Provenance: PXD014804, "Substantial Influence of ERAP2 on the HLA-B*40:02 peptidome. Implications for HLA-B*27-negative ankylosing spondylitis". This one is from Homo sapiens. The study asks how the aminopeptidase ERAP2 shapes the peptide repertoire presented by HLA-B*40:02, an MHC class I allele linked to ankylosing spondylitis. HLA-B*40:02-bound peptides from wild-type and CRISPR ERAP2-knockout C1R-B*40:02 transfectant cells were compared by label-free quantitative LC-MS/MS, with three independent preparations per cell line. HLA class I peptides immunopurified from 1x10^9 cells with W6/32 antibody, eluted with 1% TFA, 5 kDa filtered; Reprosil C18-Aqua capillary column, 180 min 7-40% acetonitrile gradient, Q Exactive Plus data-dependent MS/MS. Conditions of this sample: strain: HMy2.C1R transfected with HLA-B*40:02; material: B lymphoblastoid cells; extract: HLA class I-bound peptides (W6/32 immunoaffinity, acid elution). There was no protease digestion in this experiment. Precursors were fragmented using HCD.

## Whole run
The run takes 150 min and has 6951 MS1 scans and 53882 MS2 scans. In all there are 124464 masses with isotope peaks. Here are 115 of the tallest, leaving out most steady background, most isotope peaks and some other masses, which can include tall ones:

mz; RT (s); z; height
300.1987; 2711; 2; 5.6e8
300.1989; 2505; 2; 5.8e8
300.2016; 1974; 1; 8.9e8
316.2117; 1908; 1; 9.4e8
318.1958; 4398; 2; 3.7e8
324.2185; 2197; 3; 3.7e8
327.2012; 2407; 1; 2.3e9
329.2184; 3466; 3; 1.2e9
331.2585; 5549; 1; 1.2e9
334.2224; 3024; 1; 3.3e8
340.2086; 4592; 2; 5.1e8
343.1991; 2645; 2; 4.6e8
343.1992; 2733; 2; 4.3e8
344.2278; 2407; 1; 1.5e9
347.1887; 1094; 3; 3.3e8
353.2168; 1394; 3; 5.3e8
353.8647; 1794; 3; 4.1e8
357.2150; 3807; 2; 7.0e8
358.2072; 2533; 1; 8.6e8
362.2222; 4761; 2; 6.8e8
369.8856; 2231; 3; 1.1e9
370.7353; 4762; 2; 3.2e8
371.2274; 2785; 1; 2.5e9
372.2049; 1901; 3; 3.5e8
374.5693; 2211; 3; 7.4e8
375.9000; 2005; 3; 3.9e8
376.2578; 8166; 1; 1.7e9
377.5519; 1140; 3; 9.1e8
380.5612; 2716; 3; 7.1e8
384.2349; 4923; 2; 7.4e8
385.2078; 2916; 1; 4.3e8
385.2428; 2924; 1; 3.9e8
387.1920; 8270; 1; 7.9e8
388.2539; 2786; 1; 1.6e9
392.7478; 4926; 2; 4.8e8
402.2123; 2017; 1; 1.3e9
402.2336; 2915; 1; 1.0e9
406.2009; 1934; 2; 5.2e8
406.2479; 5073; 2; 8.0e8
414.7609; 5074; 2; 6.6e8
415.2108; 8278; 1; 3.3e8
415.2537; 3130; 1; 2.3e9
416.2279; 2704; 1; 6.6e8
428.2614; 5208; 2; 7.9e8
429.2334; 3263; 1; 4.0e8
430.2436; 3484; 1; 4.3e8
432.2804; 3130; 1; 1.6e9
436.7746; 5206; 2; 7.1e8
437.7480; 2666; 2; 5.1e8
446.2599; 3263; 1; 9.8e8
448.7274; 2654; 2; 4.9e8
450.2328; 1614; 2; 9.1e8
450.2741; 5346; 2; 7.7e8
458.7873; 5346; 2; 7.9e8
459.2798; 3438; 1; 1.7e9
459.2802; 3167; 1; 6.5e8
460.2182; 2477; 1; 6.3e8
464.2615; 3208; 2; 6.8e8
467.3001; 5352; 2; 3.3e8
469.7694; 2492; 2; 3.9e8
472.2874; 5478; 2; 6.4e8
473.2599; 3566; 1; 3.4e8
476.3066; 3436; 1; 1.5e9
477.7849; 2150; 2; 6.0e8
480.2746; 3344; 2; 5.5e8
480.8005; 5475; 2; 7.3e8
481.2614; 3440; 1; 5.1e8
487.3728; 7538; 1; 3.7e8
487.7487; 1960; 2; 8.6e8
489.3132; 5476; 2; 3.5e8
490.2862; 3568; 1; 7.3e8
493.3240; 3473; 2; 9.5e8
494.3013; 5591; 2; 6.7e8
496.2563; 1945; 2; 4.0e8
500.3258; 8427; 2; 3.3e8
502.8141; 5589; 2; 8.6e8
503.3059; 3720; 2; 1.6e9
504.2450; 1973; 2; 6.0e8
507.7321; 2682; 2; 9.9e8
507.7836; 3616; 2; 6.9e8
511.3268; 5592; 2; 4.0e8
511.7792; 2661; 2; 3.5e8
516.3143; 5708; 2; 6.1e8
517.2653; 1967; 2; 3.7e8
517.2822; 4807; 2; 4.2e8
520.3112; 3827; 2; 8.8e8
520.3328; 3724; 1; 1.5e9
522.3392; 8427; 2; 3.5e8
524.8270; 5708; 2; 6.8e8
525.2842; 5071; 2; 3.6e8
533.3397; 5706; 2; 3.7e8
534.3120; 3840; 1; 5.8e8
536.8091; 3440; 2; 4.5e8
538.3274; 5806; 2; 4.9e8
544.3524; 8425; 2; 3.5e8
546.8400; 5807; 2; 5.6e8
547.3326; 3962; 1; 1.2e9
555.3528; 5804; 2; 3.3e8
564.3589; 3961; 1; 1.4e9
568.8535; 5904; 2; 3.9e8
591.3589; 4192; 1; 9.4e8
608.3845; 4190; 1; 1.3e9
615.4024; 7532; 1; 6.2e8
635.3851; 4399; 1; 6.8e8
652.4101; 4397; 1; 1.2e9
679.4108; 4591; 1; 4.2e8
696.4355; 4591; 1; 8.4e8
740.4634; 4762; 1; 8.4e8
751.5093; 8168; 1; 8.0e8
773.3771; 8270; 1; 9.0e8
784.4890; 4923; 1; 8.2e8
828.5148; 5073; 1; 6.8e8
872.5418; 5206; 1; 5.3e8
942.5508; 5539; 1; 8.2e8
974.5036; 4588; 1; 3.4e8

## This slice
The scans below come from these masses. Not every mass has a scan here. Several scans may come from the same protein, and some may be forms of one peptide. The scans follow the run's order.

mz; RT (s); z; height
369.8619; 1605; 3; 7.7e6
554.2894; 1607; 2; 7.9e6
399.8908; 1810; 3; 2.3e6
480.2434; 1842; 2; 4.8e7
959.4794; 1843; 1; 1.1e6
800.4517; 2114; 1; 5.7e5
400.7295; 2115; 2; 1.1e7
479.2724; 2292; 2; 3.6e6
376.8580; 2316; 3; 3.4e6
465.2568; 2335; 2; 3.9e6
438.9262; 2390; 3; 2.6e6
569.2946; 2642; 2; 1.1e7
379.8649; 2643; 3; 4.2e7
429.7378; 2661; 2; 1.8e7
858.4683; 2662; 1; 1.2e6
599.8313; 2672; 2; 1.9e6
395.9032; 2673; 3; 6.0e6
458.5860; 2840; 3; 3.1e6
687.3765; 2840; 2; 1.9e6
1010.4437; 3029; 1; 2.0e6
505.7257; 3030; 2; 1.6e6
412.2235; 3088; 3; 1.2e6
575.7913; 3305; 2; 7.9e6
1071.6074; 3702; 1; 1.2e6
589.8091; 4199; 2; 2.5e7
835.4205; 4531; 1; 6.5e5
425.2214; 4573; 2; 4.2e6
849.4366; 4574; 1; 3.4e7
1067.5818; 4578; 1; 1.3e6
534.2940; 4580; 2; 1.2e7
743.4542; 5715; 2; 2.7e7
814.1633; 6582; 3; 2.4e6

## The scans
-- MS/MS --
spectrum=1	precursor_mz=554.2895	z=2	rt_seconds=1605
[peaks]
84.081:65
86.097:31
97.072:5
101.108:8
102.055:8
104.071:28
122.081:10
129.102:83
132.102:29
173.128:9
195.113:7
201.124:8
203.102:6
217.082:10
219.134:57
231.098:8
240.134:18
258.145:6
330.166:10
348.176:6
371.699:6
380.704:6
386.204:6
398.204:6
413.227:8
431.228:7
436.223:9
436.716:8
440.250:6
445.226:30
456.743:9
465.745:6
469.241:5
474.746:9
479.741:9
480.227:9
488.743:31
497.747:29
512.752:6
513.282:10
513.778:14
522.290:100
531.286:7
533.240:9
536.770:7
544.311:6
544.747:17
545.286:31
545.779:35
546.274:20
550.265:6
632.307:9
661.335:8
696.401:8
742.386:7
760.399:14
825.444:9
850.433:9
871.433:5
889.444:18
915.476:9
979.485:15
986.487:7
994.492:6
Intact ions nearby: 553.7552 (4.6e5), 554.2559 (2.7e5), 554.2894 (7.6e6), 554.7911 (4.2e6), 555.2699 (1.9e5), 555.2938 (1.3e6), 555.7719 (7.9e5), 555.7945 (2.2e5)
Likeliest peptide: KEQM[Oxidation]KVESL
ID confidence: secure, 99%
Not ruled out: none in contention
Source protein: Transforming acidic coiled-coil-containing protein 1 (TACC1, O75410)
Assigned peaks:
  522.290 parent-CH4SO++
  84.081 Imm-K-NH3
  219.134 y(2)
  545.779 parent-NH3++
  545.286 parent-H2O++
  86.097 Imm-L/I
  488.743 b(8)++
  445.226 b(7)++
  132.102 y(1)
  240.134 b(2)-H2O
  889.444 b(7)
  979.485 y(8)
  760.399 b(6)
  330.166 y(3)-H2O
  217.082 ES internal
  479.741 b(8)-H2O++
  480.227 b(8)-NH3++
  850.433 y(7)
  915.476 y(8)-CH4SO
  533.240 b(4)
  825.444 b(7)-CH4SO
  436.223 b(7)-H2O++
  696.401 b(6)-CH4SO
  102.055 Imm-E
  201.124 y(2)-H2O
  101.108 a(1)
  436.716 b(7)-NH3++
  661.335 b(5)
  742.386 b(6)-H2O
  380.704 b(6)++
  348.176 y(3)
  386.204 b(3)
  371.699 b(6)-H2O++
  258.145 b(2)
  871.433 b(7)-H2O
  469.241 b(4)-CH4SO

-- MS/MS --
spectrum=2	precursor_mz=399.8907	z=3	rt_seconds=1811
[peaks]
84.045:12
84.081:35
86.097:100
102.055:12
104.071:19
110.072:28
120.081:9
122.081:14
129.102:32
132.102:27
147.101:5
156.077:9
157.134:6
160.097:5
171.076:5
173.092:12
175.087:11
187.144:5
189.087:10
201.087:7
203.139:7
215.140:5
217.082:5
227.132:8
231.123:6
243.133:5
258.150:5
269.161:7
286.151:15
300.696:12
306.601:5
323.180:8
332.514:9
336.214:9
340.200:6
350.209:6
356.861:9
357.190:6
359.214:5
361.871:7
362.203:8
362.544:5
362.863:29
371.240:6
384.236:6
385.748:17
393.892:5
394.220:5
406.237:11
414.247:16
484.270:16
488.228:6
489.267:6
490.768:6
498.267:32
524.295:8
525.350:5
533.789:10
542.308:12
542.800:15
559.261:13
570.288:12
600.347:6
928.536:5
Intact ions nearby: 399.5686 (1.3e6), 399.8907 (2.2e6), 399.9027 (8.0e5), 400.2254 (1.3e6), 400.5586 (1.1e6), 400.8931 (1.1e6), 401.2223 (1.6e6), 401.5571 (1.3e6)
Likeliest peptide: REKTLTEHAL
ID confidence: secure, 99%
Not ruled out: none in contention
Source protein: Zinc finger protein 324A (ZNF324, O75467)
Assigned peaks:
  86.097 Imm-L/I
  84.081 Imm-K-NH3
  498.267 b(8)++
  110.072 Imm-H
  132.102 y(1)
  414.247 b(3)
  286.151 b(2)
  84.045 Imm-E-H2O
  102.055 Imm-E
  570.288 y(5)
  533.789 b(9)++
  203.139 y(2)
  489.267 b(8)-H2O++
  340.200 y(3)
  393.892 parent-H2O+++
  394.220 parent-NH3+++
  258.150 b(4)++

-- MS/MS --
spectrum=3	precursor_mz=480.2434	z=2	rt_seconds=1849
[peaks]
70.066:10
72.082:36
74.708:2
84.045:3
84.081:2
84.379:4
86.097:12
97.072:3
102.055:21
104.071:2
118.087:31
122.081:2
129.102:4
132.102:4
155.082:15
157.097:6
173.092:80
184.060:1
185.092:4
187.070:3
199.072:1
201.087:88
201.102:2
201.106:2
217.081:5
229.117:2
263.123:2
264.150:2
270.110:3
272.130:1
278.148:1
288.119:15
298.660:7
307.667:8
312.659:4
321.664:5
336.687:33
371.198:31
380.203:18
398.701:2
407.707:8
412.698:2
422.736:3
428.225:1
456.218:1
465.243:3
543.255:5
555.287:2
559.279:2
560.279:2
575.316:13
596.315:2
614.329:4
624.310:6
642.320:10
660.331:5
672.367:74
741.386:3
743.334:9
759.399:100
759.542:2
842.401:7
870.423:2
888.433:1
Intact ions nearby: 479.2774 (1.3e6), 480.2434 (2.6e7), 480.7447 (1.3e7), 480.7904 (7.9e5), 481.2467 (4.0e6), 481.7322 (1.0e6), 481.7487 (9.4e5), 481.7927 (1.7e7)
Likeliest peptide: AESPSRDVV
ID confidence: secure, 99%
Not ruled out: none in contention
Source protein: BCAS3 microtubule associated cell migration factor (BCAS3, Q9H6U6)
Assigned peaks:
  759.399 y(7)
  201.087 b(2)
  173.092 a(2)
  672.367 y(6)
  72.082 Imm-V
  336.687 y(6)++
  118.087 y(1)
  371.198 y(7)-H2O++
  102.055 Imm-E
  380.203 y(7)++
  288.119 b(3)
  575.316 y(5)
  70.066 Imm-P
  743.334 b(7)
  842.401 b(8)
  157.097 SP-CO internal
  217.081 ES internal
  185.092 SP internal
  84.045 Imm-E-H2O
  741.386 y(7)-H2O
  270.110 b(3)-H2O
  412.698 b(8)-H2O++
  555.287 PSRDV internal
  870.423 y(8)-H2O
  199.072 ES-H2O internal
  456.218 PSRD internal
  428.225 SPSR internal

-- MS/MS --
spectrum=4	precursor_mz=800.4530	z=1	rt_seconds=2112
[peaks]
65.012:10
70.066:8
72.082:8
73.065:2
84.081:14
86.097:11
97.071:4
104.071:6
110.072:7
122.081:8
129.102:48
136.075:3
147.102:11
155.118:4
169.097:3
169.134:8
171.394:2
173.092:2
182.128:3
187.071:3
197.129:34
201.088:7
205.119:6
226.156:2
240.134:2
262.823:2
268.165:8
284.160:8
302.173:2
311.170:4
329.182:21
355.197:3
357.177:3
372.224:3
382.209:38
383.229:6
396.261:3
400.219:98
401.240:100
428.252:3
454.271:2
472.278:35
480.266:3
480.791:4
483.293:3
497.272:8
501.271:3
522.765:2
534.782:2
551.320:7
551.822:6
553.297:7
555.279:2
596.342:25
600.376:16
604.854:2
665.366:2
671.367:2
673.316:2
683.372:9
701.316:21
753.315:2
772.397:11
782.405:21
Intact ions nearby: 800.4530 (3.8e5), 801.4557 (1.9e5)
Likeliest peptide: AEKAPVSV
ID confidence: secure, 99%
Not ruled out: none in contention
Source protein: Transforming acidic coiled-coil-containing protein 1 (TACC1, O75410)
Assigned peaks:
  401.240 y(4)
  400.219 b(4)
  382.209 b(4)-H2O
  472.278 y(5)
  197.129 PV internal
  596.342 b(6)
  329.182 b(3)
  600.376 y(6)
  84.081 Imm-K-NH3
  683.372 b(7)
  284.160 PVS internal
  169.134 PV-CO internal
  70.066 Imm-P
  72.082 Imm-V
  268.165 APV internal
  497.272 b(5)
  201.088 b(2)
  205.119 y(2)
  383.229 y(4)-H2O
  372.224 a(4)
  396.261 KAPV internal
  355.197 APVS internal
  169.097 AP internal
  173.092 a(2)
  665.366 b(7)-H2O
  454.271 y(5)-H2O

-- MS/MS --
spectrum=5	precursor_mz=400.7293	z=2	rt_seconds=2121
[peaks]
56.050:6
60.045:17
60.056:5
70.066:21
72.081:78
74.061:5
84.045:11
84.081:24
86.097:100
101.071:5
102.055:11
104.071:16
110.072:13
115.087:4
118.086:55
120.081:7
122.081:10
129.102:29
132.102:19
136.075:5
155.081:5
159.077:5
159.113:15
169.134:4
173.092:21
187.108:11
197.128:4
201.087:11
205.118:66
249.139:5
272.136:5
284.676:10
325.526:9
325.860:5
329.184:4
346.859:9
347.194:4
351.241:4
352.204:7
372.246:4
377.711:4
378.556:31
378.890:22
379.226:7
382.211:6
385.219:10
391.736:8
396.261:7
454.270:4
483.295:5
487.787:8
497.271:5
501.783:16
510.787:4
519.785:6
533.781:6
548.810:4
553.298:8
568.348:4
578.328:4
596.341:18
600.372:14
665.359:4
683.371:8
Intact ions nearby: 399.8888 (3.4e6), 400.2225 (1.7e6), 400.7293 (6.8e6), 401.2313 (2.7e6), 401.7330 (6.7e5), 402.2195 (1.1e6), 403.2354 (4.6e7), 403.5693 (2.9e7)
The same neutral mass as scan 4, in a different charge state and at about the same time. Shared peaks include that scan's b(2), b(3), b(5), b(6), b(7), y(2) and y(6).
Likeliest peptide: AEKAPVSV
ID confidence: secure, 98%
Not ruled out: none in contention
Source protein: Transforming acidic coiled-coil-containing protein 1 (TACC1, O75410)
Assigned peaks:
  72.081 Imm-V
  205.118 y(2)
  118.086 y(1)
  84.081 Imm-K-NH3
  70.066 Imm-P
  173.092 a(2)
  596.341 b(6)
  60.045 Imm-S
  600.372 y(6)
  201.087 b(2)
  102.055 Imm-E
  84.045 Imm-E-H2O
  187.108 y(2)-H2O
  683.371 b(7)
  396.261 KAPV internal
  382.211 b(4)-H2O
  497.271 b(5)
  249.139 b(5)++
  329.184 b(3)
  665.359 b(7)-H2O
  578.328 b(6)-H2O
  568.348 a(6)
  454.270 y(5)-H2O

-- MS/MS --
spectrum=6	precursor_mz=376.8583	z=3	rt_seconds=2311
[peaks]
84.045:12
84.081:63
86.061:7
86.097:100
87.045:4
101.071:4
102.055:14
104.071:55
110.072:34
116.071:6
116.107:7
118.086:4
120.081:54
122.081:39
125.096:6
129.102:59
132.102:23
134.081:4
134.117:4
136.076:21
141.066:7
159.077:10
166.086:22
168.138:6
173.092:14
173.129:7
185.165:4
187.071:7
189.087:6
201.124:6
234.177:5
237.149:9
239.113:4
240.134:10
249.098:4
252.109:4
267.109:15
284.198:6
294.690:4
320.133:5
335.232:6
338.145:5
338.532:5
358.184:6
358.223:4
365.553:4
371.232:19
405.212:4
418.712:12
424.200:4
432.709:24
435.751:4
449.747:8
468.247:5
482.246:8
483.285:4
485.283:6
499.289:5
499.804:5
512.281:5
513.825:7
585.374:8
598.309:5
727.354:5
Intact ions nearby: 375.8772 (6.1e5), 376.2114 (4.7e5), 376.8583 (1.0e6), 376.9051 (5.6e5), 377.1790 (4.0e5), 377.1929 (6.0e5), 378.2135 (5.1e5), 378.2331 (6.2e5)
Likeliest peptide: HEAFKNHVF
ID confidence: secure, 99%
Not ruled out: none in contention
Source protein: Serine/threonine-protein kinase SMG1 (SMG1, Q96Q15)
Assigned peaks:
  84.081 Imm-K-NH3
  120.081 Imm-F
  110.072 Imm-H
  432.709 b(7)++
  166.086 y(1)
  267.109 b(2)
  102.055 Imm-E
  84.045 Imm-E-H2O
  482.246 b(8)++
  338.145 b(3)
  727.354 b(6)
  320.133 b(3)-H2O
  239.113 a(2)
  249.098 b(2)-H2O
  424.200 b(7)-NH3++

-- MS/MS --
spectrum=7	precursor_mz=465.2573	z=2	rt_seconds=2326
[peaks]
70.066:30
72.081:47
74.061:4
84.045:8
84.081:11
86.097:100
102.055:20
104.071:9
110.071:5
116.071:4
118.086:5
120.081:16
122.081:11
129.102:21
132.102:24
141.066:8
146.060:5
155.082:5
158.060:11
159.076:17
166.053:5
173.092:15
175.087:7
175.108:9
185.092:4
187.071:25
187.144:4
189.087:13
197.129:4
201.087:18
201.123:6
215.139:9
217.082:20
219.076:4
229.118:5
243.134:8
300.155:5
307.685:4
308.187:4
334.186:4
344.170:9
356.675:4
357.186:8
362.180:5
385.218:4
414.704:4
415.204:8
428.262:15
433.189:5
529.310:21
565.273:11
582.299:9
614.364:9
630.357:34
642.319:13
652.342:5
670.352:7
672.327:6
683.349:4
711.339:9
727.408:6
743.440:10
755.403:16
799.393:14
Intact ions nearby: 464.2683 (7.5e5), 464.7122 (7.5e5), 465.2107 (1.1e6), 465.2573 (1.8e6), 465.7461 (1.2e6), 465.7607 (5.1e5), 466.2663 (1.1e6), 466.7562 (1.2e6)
Likeliest peptide: GEITTGPRV
ID confidence: probable, 95%
Not ruled out: none in contention
Source protein: Electrogenic aspartate/glutamate antiporter SLC25A12, mitochondrial (SLC25A12, O75746) (or a close relative)
Assigned peaks:
  86.097 Imm-L/I
  72.081 Imm-V
  630.357 y(6)
  70.066 Imm-P
  187.071 b(2)
  529.310 y(5)
  102.055 Imm-E
  159.076 a(2)
  428.262 y(4)
  743.440 y(7)
  215.139 IT internal
  84.045 Imm-E-H2O
  243.134 EI internal
  118.086 y(1)
  155.082 GP internal
  300.155 b(3)
  74.061 Imm-T
  187.144 IT-CO internal
  197.129 IT-H2O internal

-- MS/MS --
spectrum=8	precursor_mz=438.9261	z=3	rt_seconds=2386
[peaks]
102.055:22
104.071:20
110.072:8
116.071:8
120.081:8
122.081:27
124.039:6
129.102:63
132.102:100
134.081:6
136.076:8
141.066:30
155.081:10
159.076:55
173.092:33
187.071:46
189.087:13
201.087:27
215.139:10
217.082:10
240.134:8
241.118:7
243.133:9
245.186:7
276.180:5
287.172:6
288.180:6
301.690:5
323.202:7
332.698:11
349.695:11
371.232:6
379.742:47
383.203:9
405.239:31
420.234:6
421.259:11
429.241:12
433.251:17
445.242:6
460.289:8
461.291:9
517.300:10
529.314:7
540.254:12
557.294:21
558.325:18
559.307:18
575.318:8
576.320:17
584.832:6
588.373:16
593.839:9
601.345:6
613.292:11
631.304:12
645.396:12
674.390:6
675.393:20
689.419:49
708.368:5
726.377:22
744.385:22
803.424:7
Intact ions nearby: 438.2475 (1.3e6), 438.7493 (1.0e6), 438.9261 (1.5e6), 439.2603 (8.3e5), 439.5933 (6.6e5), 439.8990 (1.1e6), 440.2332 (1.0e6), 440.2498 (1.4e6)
Likeliest peptide: KEIADLKKQEL
ID confidence: secure, 99%
Not ruled out: none in contention
Source protein: HEAT repeat-containing protein 1 (HEATR1, Q9H583)
Assigned peaks:
  132.102 y(1)
  379.742 y(6)++
  102.055 Imm-E
  557.294 b(5)
  433.251 parent-NH3+++
  645.396 y(5)
  517.300 y(4)
  243.133 y(2)-H2O
  593.839 y(10)++
  240.134 b(2)-H2O
  323.202 y(5)++
  529.314 y(9)++
  241.118 b(2)-NH3
  584.832 y(10)-H2O++
  371.232 b(3)

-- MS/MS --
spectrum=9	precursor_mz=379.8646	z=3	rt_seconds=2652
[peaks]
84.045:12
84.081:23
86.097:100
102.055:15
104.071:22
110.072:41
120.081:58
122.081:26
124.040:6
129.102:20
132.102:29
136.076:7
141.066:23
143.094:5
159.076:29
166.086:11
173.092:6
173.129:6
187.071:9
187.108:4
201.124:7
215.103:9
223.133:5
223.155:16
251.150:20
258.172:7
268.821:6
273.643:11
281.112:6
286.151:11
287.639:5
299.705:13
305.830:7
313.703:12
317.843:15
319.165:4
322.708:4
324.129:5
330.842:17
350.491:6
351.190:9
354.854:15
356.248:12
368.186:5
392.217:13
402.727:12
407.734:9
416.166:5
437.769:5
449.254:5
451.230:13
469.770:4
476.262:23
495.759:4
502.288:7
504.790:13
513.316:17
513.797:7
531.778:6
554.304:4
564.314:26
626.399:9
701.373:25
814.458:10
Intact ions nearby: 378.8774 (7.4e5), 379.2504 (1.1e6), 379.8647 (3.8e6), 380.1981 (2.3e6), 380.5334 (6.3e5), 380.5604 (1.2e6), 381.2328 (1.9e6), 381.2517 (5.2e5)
Likeliest peptide: GEHLHIREF
ID confidence: secure, 99%
Not ruled out: none in contention
Source protein: Mitogen-activated protein kinase kinase kinase 14 (MAP3K14, Q99558)
Assigned peaks:
  86.097 Imm-L/I
  120.081 Imm-F
  110.072 Imm-H
  159.076 a(2)
  564.314 y(4)
  701.373 y(5)
  476.262 y(7)++
  251.150 HL internal
  223.155 HL-CO internal
  102.055 Imm-E
  317.843 y(7)+++
  451.230 y(3)
  84.045 Imm-E-H2O
  166.086 y(1)
  286.151 RE internal
  814.458 y(6)
  187.071 b(2)
  407.734 y(6)++
  351.190 y(5)++
  531.778 y(8)-H2O++
  324.129 b(3)
  287.639 b(5)++

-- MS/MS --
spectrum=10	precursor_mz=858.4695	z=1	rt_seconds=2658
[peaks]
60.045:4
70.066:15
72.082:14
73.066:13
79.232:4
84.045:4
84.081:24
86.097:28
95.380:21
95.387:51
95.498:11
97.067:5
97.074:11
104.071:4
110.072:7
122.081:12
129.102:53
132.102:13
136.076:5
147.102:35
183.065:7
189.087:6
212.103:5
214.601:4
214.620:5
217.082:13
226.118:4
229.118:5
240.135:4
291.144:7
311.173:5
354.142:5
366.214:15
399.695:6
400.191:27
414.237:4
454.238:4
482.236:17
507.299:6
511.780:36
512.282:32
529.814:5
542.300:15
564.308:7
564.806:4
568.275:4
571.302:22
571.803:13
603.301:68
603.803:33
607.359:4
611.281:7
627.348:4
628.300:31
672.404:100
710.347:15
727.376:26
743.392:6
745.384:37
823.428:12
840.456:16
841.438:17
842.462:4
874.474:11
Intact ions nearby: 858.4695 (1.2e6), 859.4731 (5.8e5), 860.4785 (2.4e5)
Likeliest peptide: GEGRVEVL
ID confidence: probable, 95%
Not ruled out: none in contention
Source protein: Lysyl oxidase homolog 2 (LOXL2, Q9Y4K0) (or a close relative)
Assigned peaks:
  672.404 y(6)
  628.300 b(6)
  86.097 Imm-L/I
  400.191 b(4)
  727.376 b(7)
  482.236 b(5)-NH3
  841.438 parent-NH3
  840.456 parent-H2O
  710.347 b(7)-NH3
  72.082 Imm-V
  132.102 y(1)
  611.281 b(6)-NH3
  84.045 Imm-E-H2O

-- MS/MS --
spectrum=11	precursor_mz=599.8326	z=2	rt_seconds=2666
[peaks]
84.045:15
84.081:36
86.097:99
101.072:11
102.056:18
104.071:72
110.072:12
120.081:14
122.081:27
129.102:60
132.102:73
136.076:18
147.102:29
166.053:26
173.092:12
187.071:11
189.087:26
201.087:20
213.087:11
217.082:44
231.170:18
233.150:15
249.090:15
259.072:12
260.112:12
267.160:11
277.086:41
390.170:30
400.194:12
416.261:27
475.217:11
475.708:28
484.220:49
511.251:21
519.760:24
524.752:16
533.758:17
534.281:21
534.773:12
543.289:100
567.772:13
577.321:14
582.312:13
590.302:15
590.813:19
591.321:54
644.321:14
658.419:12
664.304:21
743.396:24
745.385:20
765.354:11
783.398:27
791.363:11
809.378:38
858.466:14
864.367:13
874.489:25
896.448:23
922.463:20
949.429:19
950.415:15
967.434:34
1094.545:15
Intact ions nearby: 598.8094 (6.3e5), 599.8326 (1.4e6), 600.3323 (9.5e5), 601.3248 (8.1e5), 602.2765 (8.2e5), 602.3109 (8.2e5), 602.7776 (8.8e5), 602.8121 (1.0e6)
Likeliest peptide: REAPSIEQRL
ID confidence: uncertain, 60%
Not ruled out: another sequence or form [uncertain, 40%]
Source protein: F-BAR and double SH3 domains protein 1 (FCHSD1, Q86WN1), if the peptide is right
Assigned peaks:
  86.097 Imm-L/I
  132.102 y(1)
  591.321 parent-NH3++
  783.398 b(7)
  416.261 y(3)
  534.281 b(9)++
  102.056 Imm-E
  84.045 Imm-E-H2O
  101.072 Imm-Q

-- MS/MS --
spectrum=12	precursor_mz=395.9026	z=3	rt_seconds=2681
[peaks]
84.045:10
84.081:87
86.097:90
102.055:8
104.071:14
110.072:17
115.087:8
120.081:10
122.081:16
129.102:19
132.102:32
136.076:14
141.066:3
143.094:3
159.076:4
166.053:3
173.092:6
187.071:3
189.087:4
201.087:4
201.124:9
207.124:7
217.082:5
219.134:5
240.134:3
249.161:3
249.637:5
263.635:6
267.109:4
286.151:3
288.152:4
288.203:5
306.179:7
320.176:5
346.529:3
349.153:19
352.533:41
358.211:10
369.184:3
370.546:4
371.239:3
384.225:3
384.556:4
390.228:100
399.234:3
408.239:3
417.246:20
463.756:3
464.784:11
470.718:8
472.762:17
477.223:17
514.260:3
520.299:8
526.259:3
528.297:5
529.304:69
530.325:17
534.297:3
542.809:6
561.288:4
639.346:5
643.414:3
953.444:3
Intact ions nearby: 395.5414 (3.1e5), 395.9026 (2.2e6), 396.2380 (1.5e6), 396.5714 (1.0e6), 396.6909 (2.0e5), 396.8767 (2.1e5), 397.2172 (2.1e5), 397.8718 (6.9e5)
Likeliest peptide: KERELIERL
ID confidence: secure, 99%
Not ruled out: none in contention
Source protein: Calcium uniporter protein, mitochondrial (MCU, Q8NE86)
Assigned peaks:
  390.228 parent-NH3+++
  86.097 Imm-L/I
  84.081 Imm-K-NH3
  529.304 y(8)++
  132.102 y(1)
  417.246 y(3)
  530.325 y(4)
  464.784 y(7)++
  84.045 Imm-E-H2O
  102.055 Imm-E
  520.299 y(8)-H2O++
  263.635 b(4)-NH3++
  639.346 b(5)-NH3
  320.176 b(5)-NH3++
  288.203 y(2)
  286.151 ER internal
  643.414 y(5)
  526.259 b(4)-NH3
  240.134 b(2)-H2O
  399.234 y(3)-H2O

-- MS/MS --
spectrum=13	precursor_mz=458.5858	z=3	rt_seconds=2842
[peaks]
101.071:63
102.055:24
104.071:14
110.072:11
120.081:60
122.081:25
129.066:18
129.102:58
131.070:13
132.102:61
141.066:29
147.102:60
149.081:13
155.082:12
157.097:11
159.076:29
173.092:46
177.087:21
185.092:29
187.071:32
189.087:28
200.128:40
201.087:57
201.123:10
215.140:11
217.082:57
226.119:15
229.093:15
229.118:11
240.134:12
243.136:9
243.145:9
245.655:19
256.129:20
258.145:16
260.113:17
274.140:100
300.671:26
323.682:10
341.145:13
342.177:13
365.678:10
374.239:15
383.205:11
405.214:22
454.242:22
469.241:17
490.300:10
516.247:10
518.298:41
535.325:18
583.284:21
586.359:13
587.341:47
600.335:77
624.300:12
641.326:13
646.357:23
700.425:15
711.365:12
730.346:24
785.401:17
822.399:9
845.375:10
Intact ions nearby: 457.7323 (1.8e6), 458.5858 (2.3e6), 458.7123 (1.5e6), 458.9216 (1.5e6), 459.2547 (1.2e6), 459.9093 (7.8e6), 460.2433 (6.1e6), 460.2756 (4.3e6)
Likeliest peptide: KEFIQQPENKL
ID confidence: secure, 99%
Not ruled out: none in contention
Source protein: Serine/threonine-protein kinase SMG1 (SMG1, Q96Q15)
Assigned peaks:
  600.335 y(5)
  101.071 Imm-Q
  132.102 y(1)
  120.081 Imm-F
  518.298 b(4)
  300.671 y(5)++
  102.055 Imm-E
  646.357 b(5)
  405.214 b(3)
  469.241 PENK internal
  258.145 b(2)
  374.239 y(3)
  341.145 PEN internal
  711.365 y(6)-NH3
  240.134 b(2)-H2O
  490.300 a(4)
  323.682 b(5)++

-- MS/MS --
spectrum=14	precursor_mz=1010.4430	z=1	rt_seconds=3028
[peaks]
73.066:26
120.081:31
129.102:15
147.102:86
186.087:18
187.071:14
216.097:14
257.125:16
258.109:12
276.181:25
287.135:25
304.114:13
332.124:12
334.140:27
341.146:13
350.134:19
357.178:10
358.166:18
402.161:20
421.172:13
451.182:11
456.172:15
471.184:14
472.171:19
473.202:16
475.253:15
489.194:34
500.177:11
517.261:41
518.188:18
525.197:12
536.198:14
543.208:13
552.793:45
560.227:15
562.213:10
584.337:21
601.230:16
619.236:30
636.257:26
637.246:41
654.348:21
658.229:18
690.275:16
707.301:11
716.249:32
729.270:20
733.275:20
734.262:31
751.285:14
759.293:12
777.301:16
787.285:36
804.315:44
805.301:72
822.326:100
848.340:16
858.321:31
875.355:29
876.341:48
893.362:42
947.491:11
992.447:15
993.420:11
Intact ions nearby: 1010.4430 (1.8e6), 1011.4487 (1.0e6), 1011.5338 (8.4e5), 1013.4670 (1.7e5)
Likeliest peptide: GEFSDTNAAV
ID confidence: secure, 99%
Not ruled out: none in contention
Source protein: Transforming acidic coiled-coil-containing protein 1 (TACC1, O75410)
Assigned peaks:
  822.326 b(8)
  805.301 b(8)-NH3
  876.341 b(9)-NH3
  804.315 b(8)-H2O
  893.362 b(9)
  637.246 b(6)
  120.081 Imm-F
  734.262 b(7)-NH3
  619.236 b(6)-H2O
  875.355 b(9)-H2O
  334.140 b(3)
  287.135 TNA internal
  733.275 b(7)-H2O
  402.161 DTNA internal
  350.134 FSD internal
  186.087 NA internal
  518.188 b(5)-H2O
  257.125 NAA internal
  475.253 y(5)
  751.285 b(7)
  536.198 b(5)
  187.071 b(2)
  216.097 TN internal
  304.114 SDT internal
  421.172 b(4)
  332.124 FSD-H2O internal
  451.182 FSDT internal
  993.420 parent-NH3

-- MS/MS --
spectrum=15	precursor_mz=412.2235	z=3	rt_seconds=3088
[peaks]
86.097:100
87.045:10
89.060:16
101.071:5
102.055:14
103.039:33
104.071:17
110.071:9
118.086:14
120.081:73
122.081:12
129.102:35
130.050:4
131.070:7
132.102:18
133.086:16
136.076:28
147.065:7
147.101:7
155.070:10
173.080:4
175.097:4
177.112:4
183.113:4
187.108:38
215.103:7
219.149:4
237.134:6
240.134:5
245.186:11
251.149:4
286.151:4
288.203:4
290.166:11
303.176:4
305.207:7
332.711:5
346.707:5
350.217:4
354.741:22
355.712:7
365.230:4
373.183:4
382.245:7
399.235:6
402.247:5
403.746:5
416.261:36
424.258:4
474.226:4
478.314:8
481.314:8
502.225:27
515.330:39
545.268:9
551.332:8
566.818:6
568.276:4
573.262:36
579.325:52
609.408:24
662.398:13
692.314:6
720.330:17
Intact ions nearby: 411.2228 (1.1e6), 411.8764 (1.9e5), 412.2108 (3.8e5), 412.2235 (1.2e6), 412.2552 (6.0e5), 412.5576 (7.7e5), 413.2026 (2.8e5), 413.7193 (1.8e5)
Likeliest peptide: RESEAFVQRL
ID confidence: secure, 99%
Not ruled out: none in contention
Source protein: Mitochondrial import inner membrane translocase subunit Tim29 (TIMM29, Q9BSF4)
Assigned peaks:
  86.097 Imm-L/I
  120.081 Imm-F
  515.330 y(4)
  416.261 y(3)
  573.262 b(5)
  502.225 b(4)
  132.102 y(1)
  720.330 b(6)
  102.055 Imm-E
  662.398 y(5)
  545.268 a(5)
  399.235 y(3)-NH3
  101.071 Imm-Q
  373.183 b(3)
  286.151 b(2)
  474.226 a(4)
  288.203 y(2)

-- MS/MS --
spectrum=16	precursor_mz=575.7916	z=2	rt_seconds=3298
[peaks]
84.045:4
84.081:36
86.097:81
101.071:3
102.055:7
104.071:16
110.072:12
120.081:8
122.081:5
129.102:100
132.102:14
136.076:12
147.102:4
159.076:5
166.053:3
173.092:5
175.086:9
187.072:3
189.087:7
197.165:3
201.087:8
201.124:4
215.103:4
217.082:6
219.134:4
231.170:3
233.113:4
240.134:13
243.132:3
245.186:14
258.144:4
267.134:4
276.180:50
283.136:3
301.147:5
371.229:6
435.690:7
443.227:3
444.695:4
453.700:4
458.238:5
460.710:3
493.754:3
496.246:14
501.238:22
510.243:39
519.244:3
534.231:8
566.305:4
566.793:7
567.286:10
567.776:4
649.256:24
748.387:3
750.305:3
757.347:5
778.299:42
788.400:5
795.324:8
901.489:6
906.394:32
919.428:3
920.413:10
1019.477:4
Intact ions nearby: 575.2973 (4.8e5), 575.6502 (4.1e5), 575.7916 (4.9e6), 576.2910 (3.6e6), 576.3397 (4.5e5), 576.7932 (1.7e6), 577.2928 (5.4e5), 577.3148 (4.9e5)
Likeliest peptide: RDFDDEKIL
ID confidence: secure, 99%
Not ruled out: none in contention
Source protein: BUB3-interacting and GLEBS motif-containing protein ZNF207 (ZNF207, O43670)
Assigned peaks:
  86.097 Imm-L/I
  778.299 b(6)
  510.243 b(8)++
  84.081 Imm-K-NH3
  906.394 b(7)
  649.256 b(5)
  501.238 b(8)-H2O++
  132.102 y(1)
  245.186 y(2)
  240.134 EK-H2O internal
  534.231 b(4)
  120.081 Imm-F
  102.055 Imm-E
  371.229 EKI internal
  84.045 Imm-E-H2O
  453.700 b(7)++
  1019.477 b(8)
  444.695 b(7)-H2O++
  258.144 EK internal
  750.305 a(6)

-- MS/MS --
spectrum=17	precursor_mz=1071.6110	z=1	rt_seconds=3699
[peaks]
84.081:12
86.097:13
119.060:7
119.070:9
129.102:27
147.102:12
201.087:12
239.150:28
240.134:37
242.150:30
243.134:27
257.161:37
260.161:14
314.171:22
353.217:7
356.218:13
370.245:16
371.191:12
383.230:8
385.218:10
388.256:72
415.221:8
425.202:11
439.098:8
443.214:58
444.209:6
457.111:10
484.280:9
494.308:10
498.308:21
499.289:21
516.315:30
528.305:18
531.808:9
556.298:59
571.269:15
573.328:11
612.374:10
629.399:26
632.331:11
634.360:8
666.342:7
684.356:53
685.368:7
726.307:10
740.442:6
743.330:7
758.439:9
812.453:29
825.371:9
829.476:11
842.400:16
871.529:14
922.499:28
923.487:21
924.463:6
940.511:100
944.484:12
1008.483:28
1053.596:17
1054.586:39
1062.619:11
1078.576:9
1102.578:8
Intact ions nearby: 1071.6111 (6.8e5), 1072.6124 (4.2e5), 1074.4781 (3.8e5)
Likeliest peptide: AELELQKQL
ID confidence: probable, 90%
Not ruled out: none in contention
Source protein: U4/U6.U5 tri-snRNP-associated protein 1 (SART1, O43290)
Assigned peaks:
  940.511 b(8)
  388.256 y(3)
  556.298 b(5)
  443.214 b(4)
  684.356 b(6)
  1054.586 parent-NH3
  257.161 QK internal
  516.315 y(4)
  242.150 y(2)-H2O
  812.453 b(7)
  922.499 b(8)-H2O
  243.134 EL internal
  629.399 y(5)
  314.171 b(3)
  923.487 b(8)-NH3
  499.289 y(4)-NH3
  498.308 y(4)-H2O
  528.305 a(5)
  1053.596 parent-H2O
  370.245 y(3)-H2O
  260.161 y(2)
  871.529 y(7)
  356.218 LEL internal
  86.097 Imm-L/I
  84.081 Imm-K-NH3
  371.191 ELQ internal
  201.087 b(2)
  425.202 b(4)-H2O
  385.218 QKQ internal
  612.374 y(5)-NH3
  758.439 y(6)
  484.280 LELQ internal
  415.221 a(4)
  666.342 b(6)-H2O

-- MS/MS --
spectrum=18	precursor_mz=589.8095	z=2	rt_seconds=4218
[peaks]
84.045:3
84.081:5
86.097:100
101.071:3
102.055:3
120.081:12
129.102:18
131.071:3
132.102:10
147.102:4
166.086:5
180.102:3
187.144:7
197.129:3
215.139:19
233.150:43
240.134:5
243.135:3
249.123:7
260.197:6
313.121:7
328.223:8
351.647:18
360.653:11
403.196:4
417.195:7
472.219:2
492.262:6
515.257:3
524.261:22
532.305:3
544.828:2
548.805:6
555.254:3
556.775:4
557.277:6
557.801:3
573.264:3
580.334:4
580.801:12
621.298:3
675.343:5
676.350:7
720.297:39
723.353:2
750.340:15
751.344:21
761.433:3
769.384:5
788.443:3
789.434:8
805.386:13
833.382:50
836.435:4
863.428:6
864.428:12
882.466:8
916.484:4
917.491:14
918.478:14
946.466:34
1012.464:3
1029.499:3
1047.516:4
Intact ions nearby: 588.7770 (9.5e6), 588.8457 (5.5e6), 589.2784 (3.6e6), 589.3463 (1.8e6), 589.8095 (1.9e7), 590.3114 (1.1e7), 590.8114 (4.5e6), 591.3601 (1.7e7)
Likeliest peptide: REGETM[Oxidation]ILTL
ID confidence: secure, 99%
Not ruled out: none in contention
Source protein: U4/U6.U5 tri-snRNP-associated protein 1 (SART1, O43290)
Assigned peaks:
  86.097 Imm-L/I
  833.382 b(7)
  233.150 y(2)
  720.297 b(6)
  946.466 b(8)
  524.261 b(9)++
  215.139 y(2)-H2O
  351.647 b(6)-H2O++
  805.386 a(7)
  580.801 parent-H2O++
  360.653 b(6)++
  132.102 y(1)
  328.223 y(3)-H2O
  882.466 b(8)-CH4SO
  417.195 b(7)++
  769.384 b(7)-CH4SO
  1047.516 b(9)
  836.435 y(7)
  102.055 Imm-E
  515.257 b(9)-H2O++
  1029.499 b(9)-H2O
  573.264 b(5)
  555.254 b(5)-H2O
  84.045 Imm-E-H2O
  472.219 b(4)

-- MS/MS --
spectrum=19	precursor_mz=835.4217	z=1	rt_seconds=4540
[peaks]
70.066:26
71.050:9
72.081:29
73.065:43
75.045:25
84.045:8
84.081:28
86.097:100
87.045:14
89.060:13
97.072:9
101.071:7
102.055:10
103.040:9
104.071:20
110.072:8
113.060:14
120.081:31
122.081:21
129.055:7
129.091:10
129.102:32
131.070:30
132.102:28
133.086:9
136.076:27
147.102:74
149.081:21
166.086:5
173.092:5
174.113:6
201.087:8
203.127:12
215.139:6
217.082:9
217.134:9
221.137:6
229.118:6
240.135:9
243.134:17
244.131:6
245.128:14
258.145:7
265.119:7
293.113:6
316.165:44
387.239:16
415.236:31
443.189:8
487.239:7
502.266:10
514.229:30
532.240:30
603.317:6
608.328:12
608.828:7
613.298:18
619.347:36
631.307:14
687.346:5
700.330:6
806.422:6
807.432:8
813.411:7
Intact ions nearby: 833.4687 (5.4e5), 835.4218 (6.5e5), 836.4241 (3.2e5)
Likeliest peptide: SEPFAVSV
ID confidence: probable, 90%
Not ruled out: none in contention
Source protein: Rho GTPase-activating protein 31 (ARHGAP31, Q2M1Z3)
Assigned peaks:
  316.165 PFA internal
  619.347 y(6)
  120.081 Imm-F
  415.236 PFAV internal
  532.240 b(5)
  514.229 b(5)-H2O
  72.081 Imm-V
  70.066 Imm-P
  613.298 b(6)-H2O
  631.307 b(6)
  502.266 PFAVS internal
  102.055 Imm-E
  217.082 b(2)
  240.135 AVS-H2O internal
  443.189 b(4)-H2O
  84.045 Imm-E-H2O
  258.145 AVS internal
  700.330 b(7)-H2O
  603.317 a(6)

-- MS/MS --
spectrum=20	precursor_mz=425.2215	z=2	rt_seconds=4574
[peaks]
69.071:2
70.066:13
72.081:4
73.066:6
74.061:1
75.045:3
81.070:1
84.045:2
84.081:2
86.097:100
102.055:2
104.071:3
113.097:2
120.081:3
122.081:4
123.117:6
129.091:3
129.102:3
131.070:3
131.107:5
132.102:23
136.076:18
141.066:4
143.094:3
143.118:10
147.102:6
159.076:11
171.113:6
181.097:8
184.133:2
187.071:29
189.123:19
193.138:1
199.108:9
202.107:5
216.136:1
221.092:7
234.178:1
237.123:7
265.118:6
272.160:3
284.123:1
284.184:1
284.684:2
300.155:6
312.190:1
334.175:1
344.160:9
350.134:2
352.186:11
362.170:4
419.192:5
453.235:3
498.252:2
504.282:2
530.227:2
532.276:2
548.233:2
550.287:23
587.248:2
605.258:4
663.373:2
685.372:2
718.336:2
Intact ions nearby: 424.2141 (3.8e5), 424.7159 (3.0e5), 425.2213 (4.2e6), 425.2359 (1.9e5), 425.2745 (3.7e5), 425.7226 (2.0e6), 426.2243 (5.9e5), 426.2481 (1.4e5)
Likeliest peptide: GEIPTYGL
ID confidence: secure, 99%
Not ruled out: none in contention
Source protein: U4/U6.U5 tri-snRNP-associated protein 1 (SART1, O43290)
Assigned peaks:
  86.097 Imm-L/I
  187.071 b(2)
  550.287 y(5)
  132.102 y(1)
  189.123 y(2)
  136.076 Imm-Y
  70.066 Imm-P
  352.186 y(3)
  159.076 a(2)
  199.108 PT internal
  344.160 PTY-H2O internal
  181.097 PT-H2O internal
  221.092 YG internal
  237.123 TY-CO internal
  171.113 y(2)-H2O
  265.118 TY internal
  300.155 b(3)
  419.192 PTYG internal
  362.170 PTY internal
  272.160 a(3)
  453.235 y(4)
  532.276 y(5)-H2O
  663.373 y(6)
  102.055 Imm-E
  84.045 Imm-E-H2O
  718.336 b(7)
  498.252 b(5)
  74.061 Imm-T
  334.175 y(3)-H2O
  312.190 IPT internal

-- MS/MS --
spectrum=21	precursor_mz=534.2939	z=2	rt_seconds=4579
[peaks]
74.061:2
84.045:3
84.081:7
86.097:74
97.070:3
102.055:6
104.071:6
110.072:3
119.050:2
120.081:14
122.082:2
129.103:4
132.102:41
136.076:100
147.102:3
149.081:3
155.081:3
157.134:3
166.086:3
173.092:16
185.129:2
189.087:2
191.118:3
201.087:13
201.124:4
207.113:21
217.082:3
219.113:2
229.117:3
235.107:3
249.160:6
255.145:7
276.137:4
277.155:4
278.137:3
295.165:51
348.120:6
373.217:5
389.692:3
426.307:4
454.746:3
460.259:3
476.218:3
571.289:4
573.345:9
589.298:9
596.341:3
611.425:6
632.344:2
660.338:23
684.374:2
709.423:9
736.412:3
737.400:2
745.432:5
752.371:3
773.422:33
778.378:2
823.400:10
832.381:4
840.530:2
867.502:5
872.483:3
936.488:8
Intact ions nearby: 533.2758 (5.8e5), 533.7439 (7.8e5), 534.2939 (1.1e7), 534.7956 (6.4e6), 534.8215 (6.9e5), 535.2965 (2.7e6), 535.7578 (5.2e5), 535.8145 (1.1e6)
Likeliest peptide: AEM[Oxidation]KIAIYL
ID confidence: secure, 99%
Not ruled out: none in contention
Source protein: HEAT repeat-containing protein 1 (HEATR1, Q9H583)
Assigned peaks:
  136.076 Imm-Y
  86.097 Imm-L/I
  295.165 y(2)
  132.102 y(1)
  773.422 b(7)
  660.338 b(6)
  173.092 a(2)
  201.087 b(2)
  709.423 b(7)-CH4SO
  589.298 b(5)
  936.488 b(8)
  84.081 Imm-K-NH3
  102.055 Imm-E
  348.120 b(3)
  745.432 a(7)
  867.502 y(7)
  276.137 M[Oxidation]K internal
  571.289 b(5)-H2O
  277.155 y(2)-H2O
  426.307 KIAI internal
  476.218 b(4)
  460.259 M[Oxidation]KIA internal
  596.341 b(6)-CH4SO
  872.483 b(8)-CH4SO
  157.134 IA-CO internal
  84.045 Imm-E-H2O
  185.129 IA internal
  632.344 a(6)

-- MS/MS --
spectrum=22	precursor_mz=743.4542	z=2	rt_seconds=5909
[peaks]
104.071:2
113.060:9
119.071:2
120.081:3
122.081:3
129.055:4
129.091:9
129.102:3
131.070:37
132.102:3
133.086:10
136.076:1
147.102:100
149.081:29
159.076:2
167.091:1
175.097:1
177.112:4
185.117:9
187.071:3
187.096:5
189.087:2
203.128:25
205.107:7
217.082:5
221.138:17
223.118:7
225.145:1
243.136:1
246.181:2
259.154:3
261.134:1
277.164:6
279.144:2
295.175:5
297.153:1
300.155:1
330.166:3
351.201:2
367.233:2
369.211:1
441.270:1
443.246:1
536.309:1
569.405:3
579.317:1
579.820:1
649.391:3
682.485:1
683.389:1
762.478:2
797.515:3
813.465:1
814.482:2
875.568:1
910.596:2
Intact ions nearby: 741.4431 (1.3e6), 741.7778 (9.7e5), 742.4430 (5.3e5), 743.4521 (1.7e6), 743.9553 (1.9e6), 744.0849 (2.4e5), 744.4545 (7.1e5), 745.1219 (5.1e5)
Likeliest peptide: unknown

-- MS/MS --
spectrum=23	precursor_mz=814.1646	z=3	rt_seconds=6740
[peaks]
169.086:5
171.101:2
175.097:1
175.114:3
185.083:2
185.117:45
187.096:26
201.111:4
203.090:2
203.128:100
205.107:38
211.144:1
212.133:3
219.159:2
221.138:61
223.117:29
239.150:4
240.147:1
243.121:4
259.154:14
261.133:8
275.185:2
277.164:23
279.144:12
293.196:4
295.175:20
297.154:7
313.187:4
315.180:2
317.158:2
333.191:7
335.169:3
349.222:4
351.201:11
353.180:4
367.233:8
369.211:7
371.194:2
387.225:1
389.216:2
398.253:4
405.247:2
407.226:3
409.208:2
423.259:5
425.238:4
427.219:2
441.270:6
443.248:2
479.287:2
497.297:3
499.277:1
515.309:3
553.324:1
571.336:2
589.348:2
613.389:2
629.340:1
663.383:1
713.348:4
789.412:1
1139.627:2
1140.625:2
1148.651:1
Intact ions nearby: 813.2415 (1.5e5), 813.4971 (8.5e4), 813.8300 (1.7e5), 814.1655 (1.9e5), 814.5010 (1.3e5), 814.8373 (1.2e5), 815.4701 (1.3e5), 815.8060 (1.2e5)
Likeliest peptide: unassigned

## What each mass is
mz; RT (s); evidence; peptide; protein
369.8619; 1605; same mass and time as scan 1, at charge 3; KEQM[Oxidation]KVESL; TACC1
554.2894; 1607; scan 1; KEQM[Oxidation]KVESL; TACC1
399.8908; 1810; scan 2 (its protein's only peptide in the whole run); REKTLTEHAL; ZNF324 (rests on one peptide)
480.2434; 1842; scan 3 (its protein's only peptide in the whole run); AESPSRDVV; BCAS3 (rests on one peptide)
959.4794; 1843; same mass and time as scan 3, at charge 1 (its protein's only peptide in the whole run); AESPSRDVV; BCAS3 (rests on one peptide)
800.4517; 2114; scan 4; AEKAPVSV; TACC1
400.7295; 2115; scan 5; AEKAPVSV; TACC1
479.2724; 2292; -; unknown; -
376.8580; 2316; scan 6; HEAFKNHVF; SMG1
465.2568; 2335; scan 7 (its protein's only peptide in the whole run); GEITTGPRV; SLC25A12 (or a close relative) (rests on one peptide)
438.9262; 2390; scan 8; KEIADLKKQEL; HEATR1
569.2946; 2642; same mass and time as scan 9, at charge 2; GEHLHIREF; MAP3K14
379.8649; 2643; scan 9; GEHLHIREF; MAP3K14
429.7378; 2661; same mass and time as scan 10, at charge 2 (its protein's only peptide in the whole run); GEGRVEVL; LOXL2 (or a close relative) (rests on one peptide)
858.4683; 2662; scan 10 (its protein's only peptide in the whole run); GEGRVEVL; LOXL2 (or a close relative) (rests on one peptide)
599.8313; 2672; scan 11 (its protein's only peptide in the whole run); REAPSIEQRL (uncertain); FCHSD1, if the peptide is right (rests on one peptide)
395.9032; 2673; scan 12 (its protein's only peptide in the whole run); KERELIERL; MCU (rests on one peptide)
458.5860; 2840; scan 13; KEFIQQPENKL; SMG1
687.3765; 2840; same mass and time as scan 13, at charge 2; KEFIQQPENKL; SMG1
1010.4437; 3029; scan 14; GEFSDTNAAV; TACC1
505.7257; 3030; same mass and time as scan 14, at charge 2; GEFSDTNAAV; TACC1
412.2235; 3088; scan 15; RESEAFVQRL; TIMM29
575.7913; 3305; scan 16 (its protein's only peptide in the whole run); RDFDDEKIL; ZNF207 (rests on one peptide)
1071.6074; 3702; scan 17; AELELQKQL; SART1
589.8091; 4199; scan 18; REGETM[Oxidation]ILTL; SART1
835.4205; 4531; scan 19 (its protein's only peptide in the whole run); SEPFAVSV; ARHGAP31 (rests on one peptide)
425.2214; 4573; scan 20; GEIPTYGL; SART1
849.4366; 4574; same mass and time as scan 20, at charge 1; GEIPTYGL; SART1
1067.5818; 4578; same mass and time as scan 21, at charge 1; AEM[Oxidation]KIAIYL; HEATR1
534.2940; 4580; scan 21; AEM[Oxidation]KIAIYL; HEATR1
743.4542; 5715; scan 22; unknown; -
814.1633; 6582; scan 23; unknown; -

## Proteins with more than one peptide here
- Scans 1, 4, 5 and 14: 3 peptides of Transforming acidic coiled-coil-containing protein 1 (TACC1, O75410). These scans cover residues 245-254, 578-585 and 768-776 of its 805 residues.
- Scans 6 and 13: 2 peptides of Serine/threonine-protein kinase SMG1 (SMG1, Q96Q15). These scans cover residues 173-183 and 594-602 of its 3661 residues.
- Scans 8 and 21: 2 peptides of HEAT repeat-containing protein 1 (HEATR1, Q9H583). These scans cover residues 449-459 and 617-625 of its 2144 residues.
- Scans 17, 18 and 20: 3 peptides of U4/U6.U5 tri-snRNP-associated protein 1 (SART1, O43290). These scans cover residues 267-276, 495-503 and 564-571 of its 800 residues.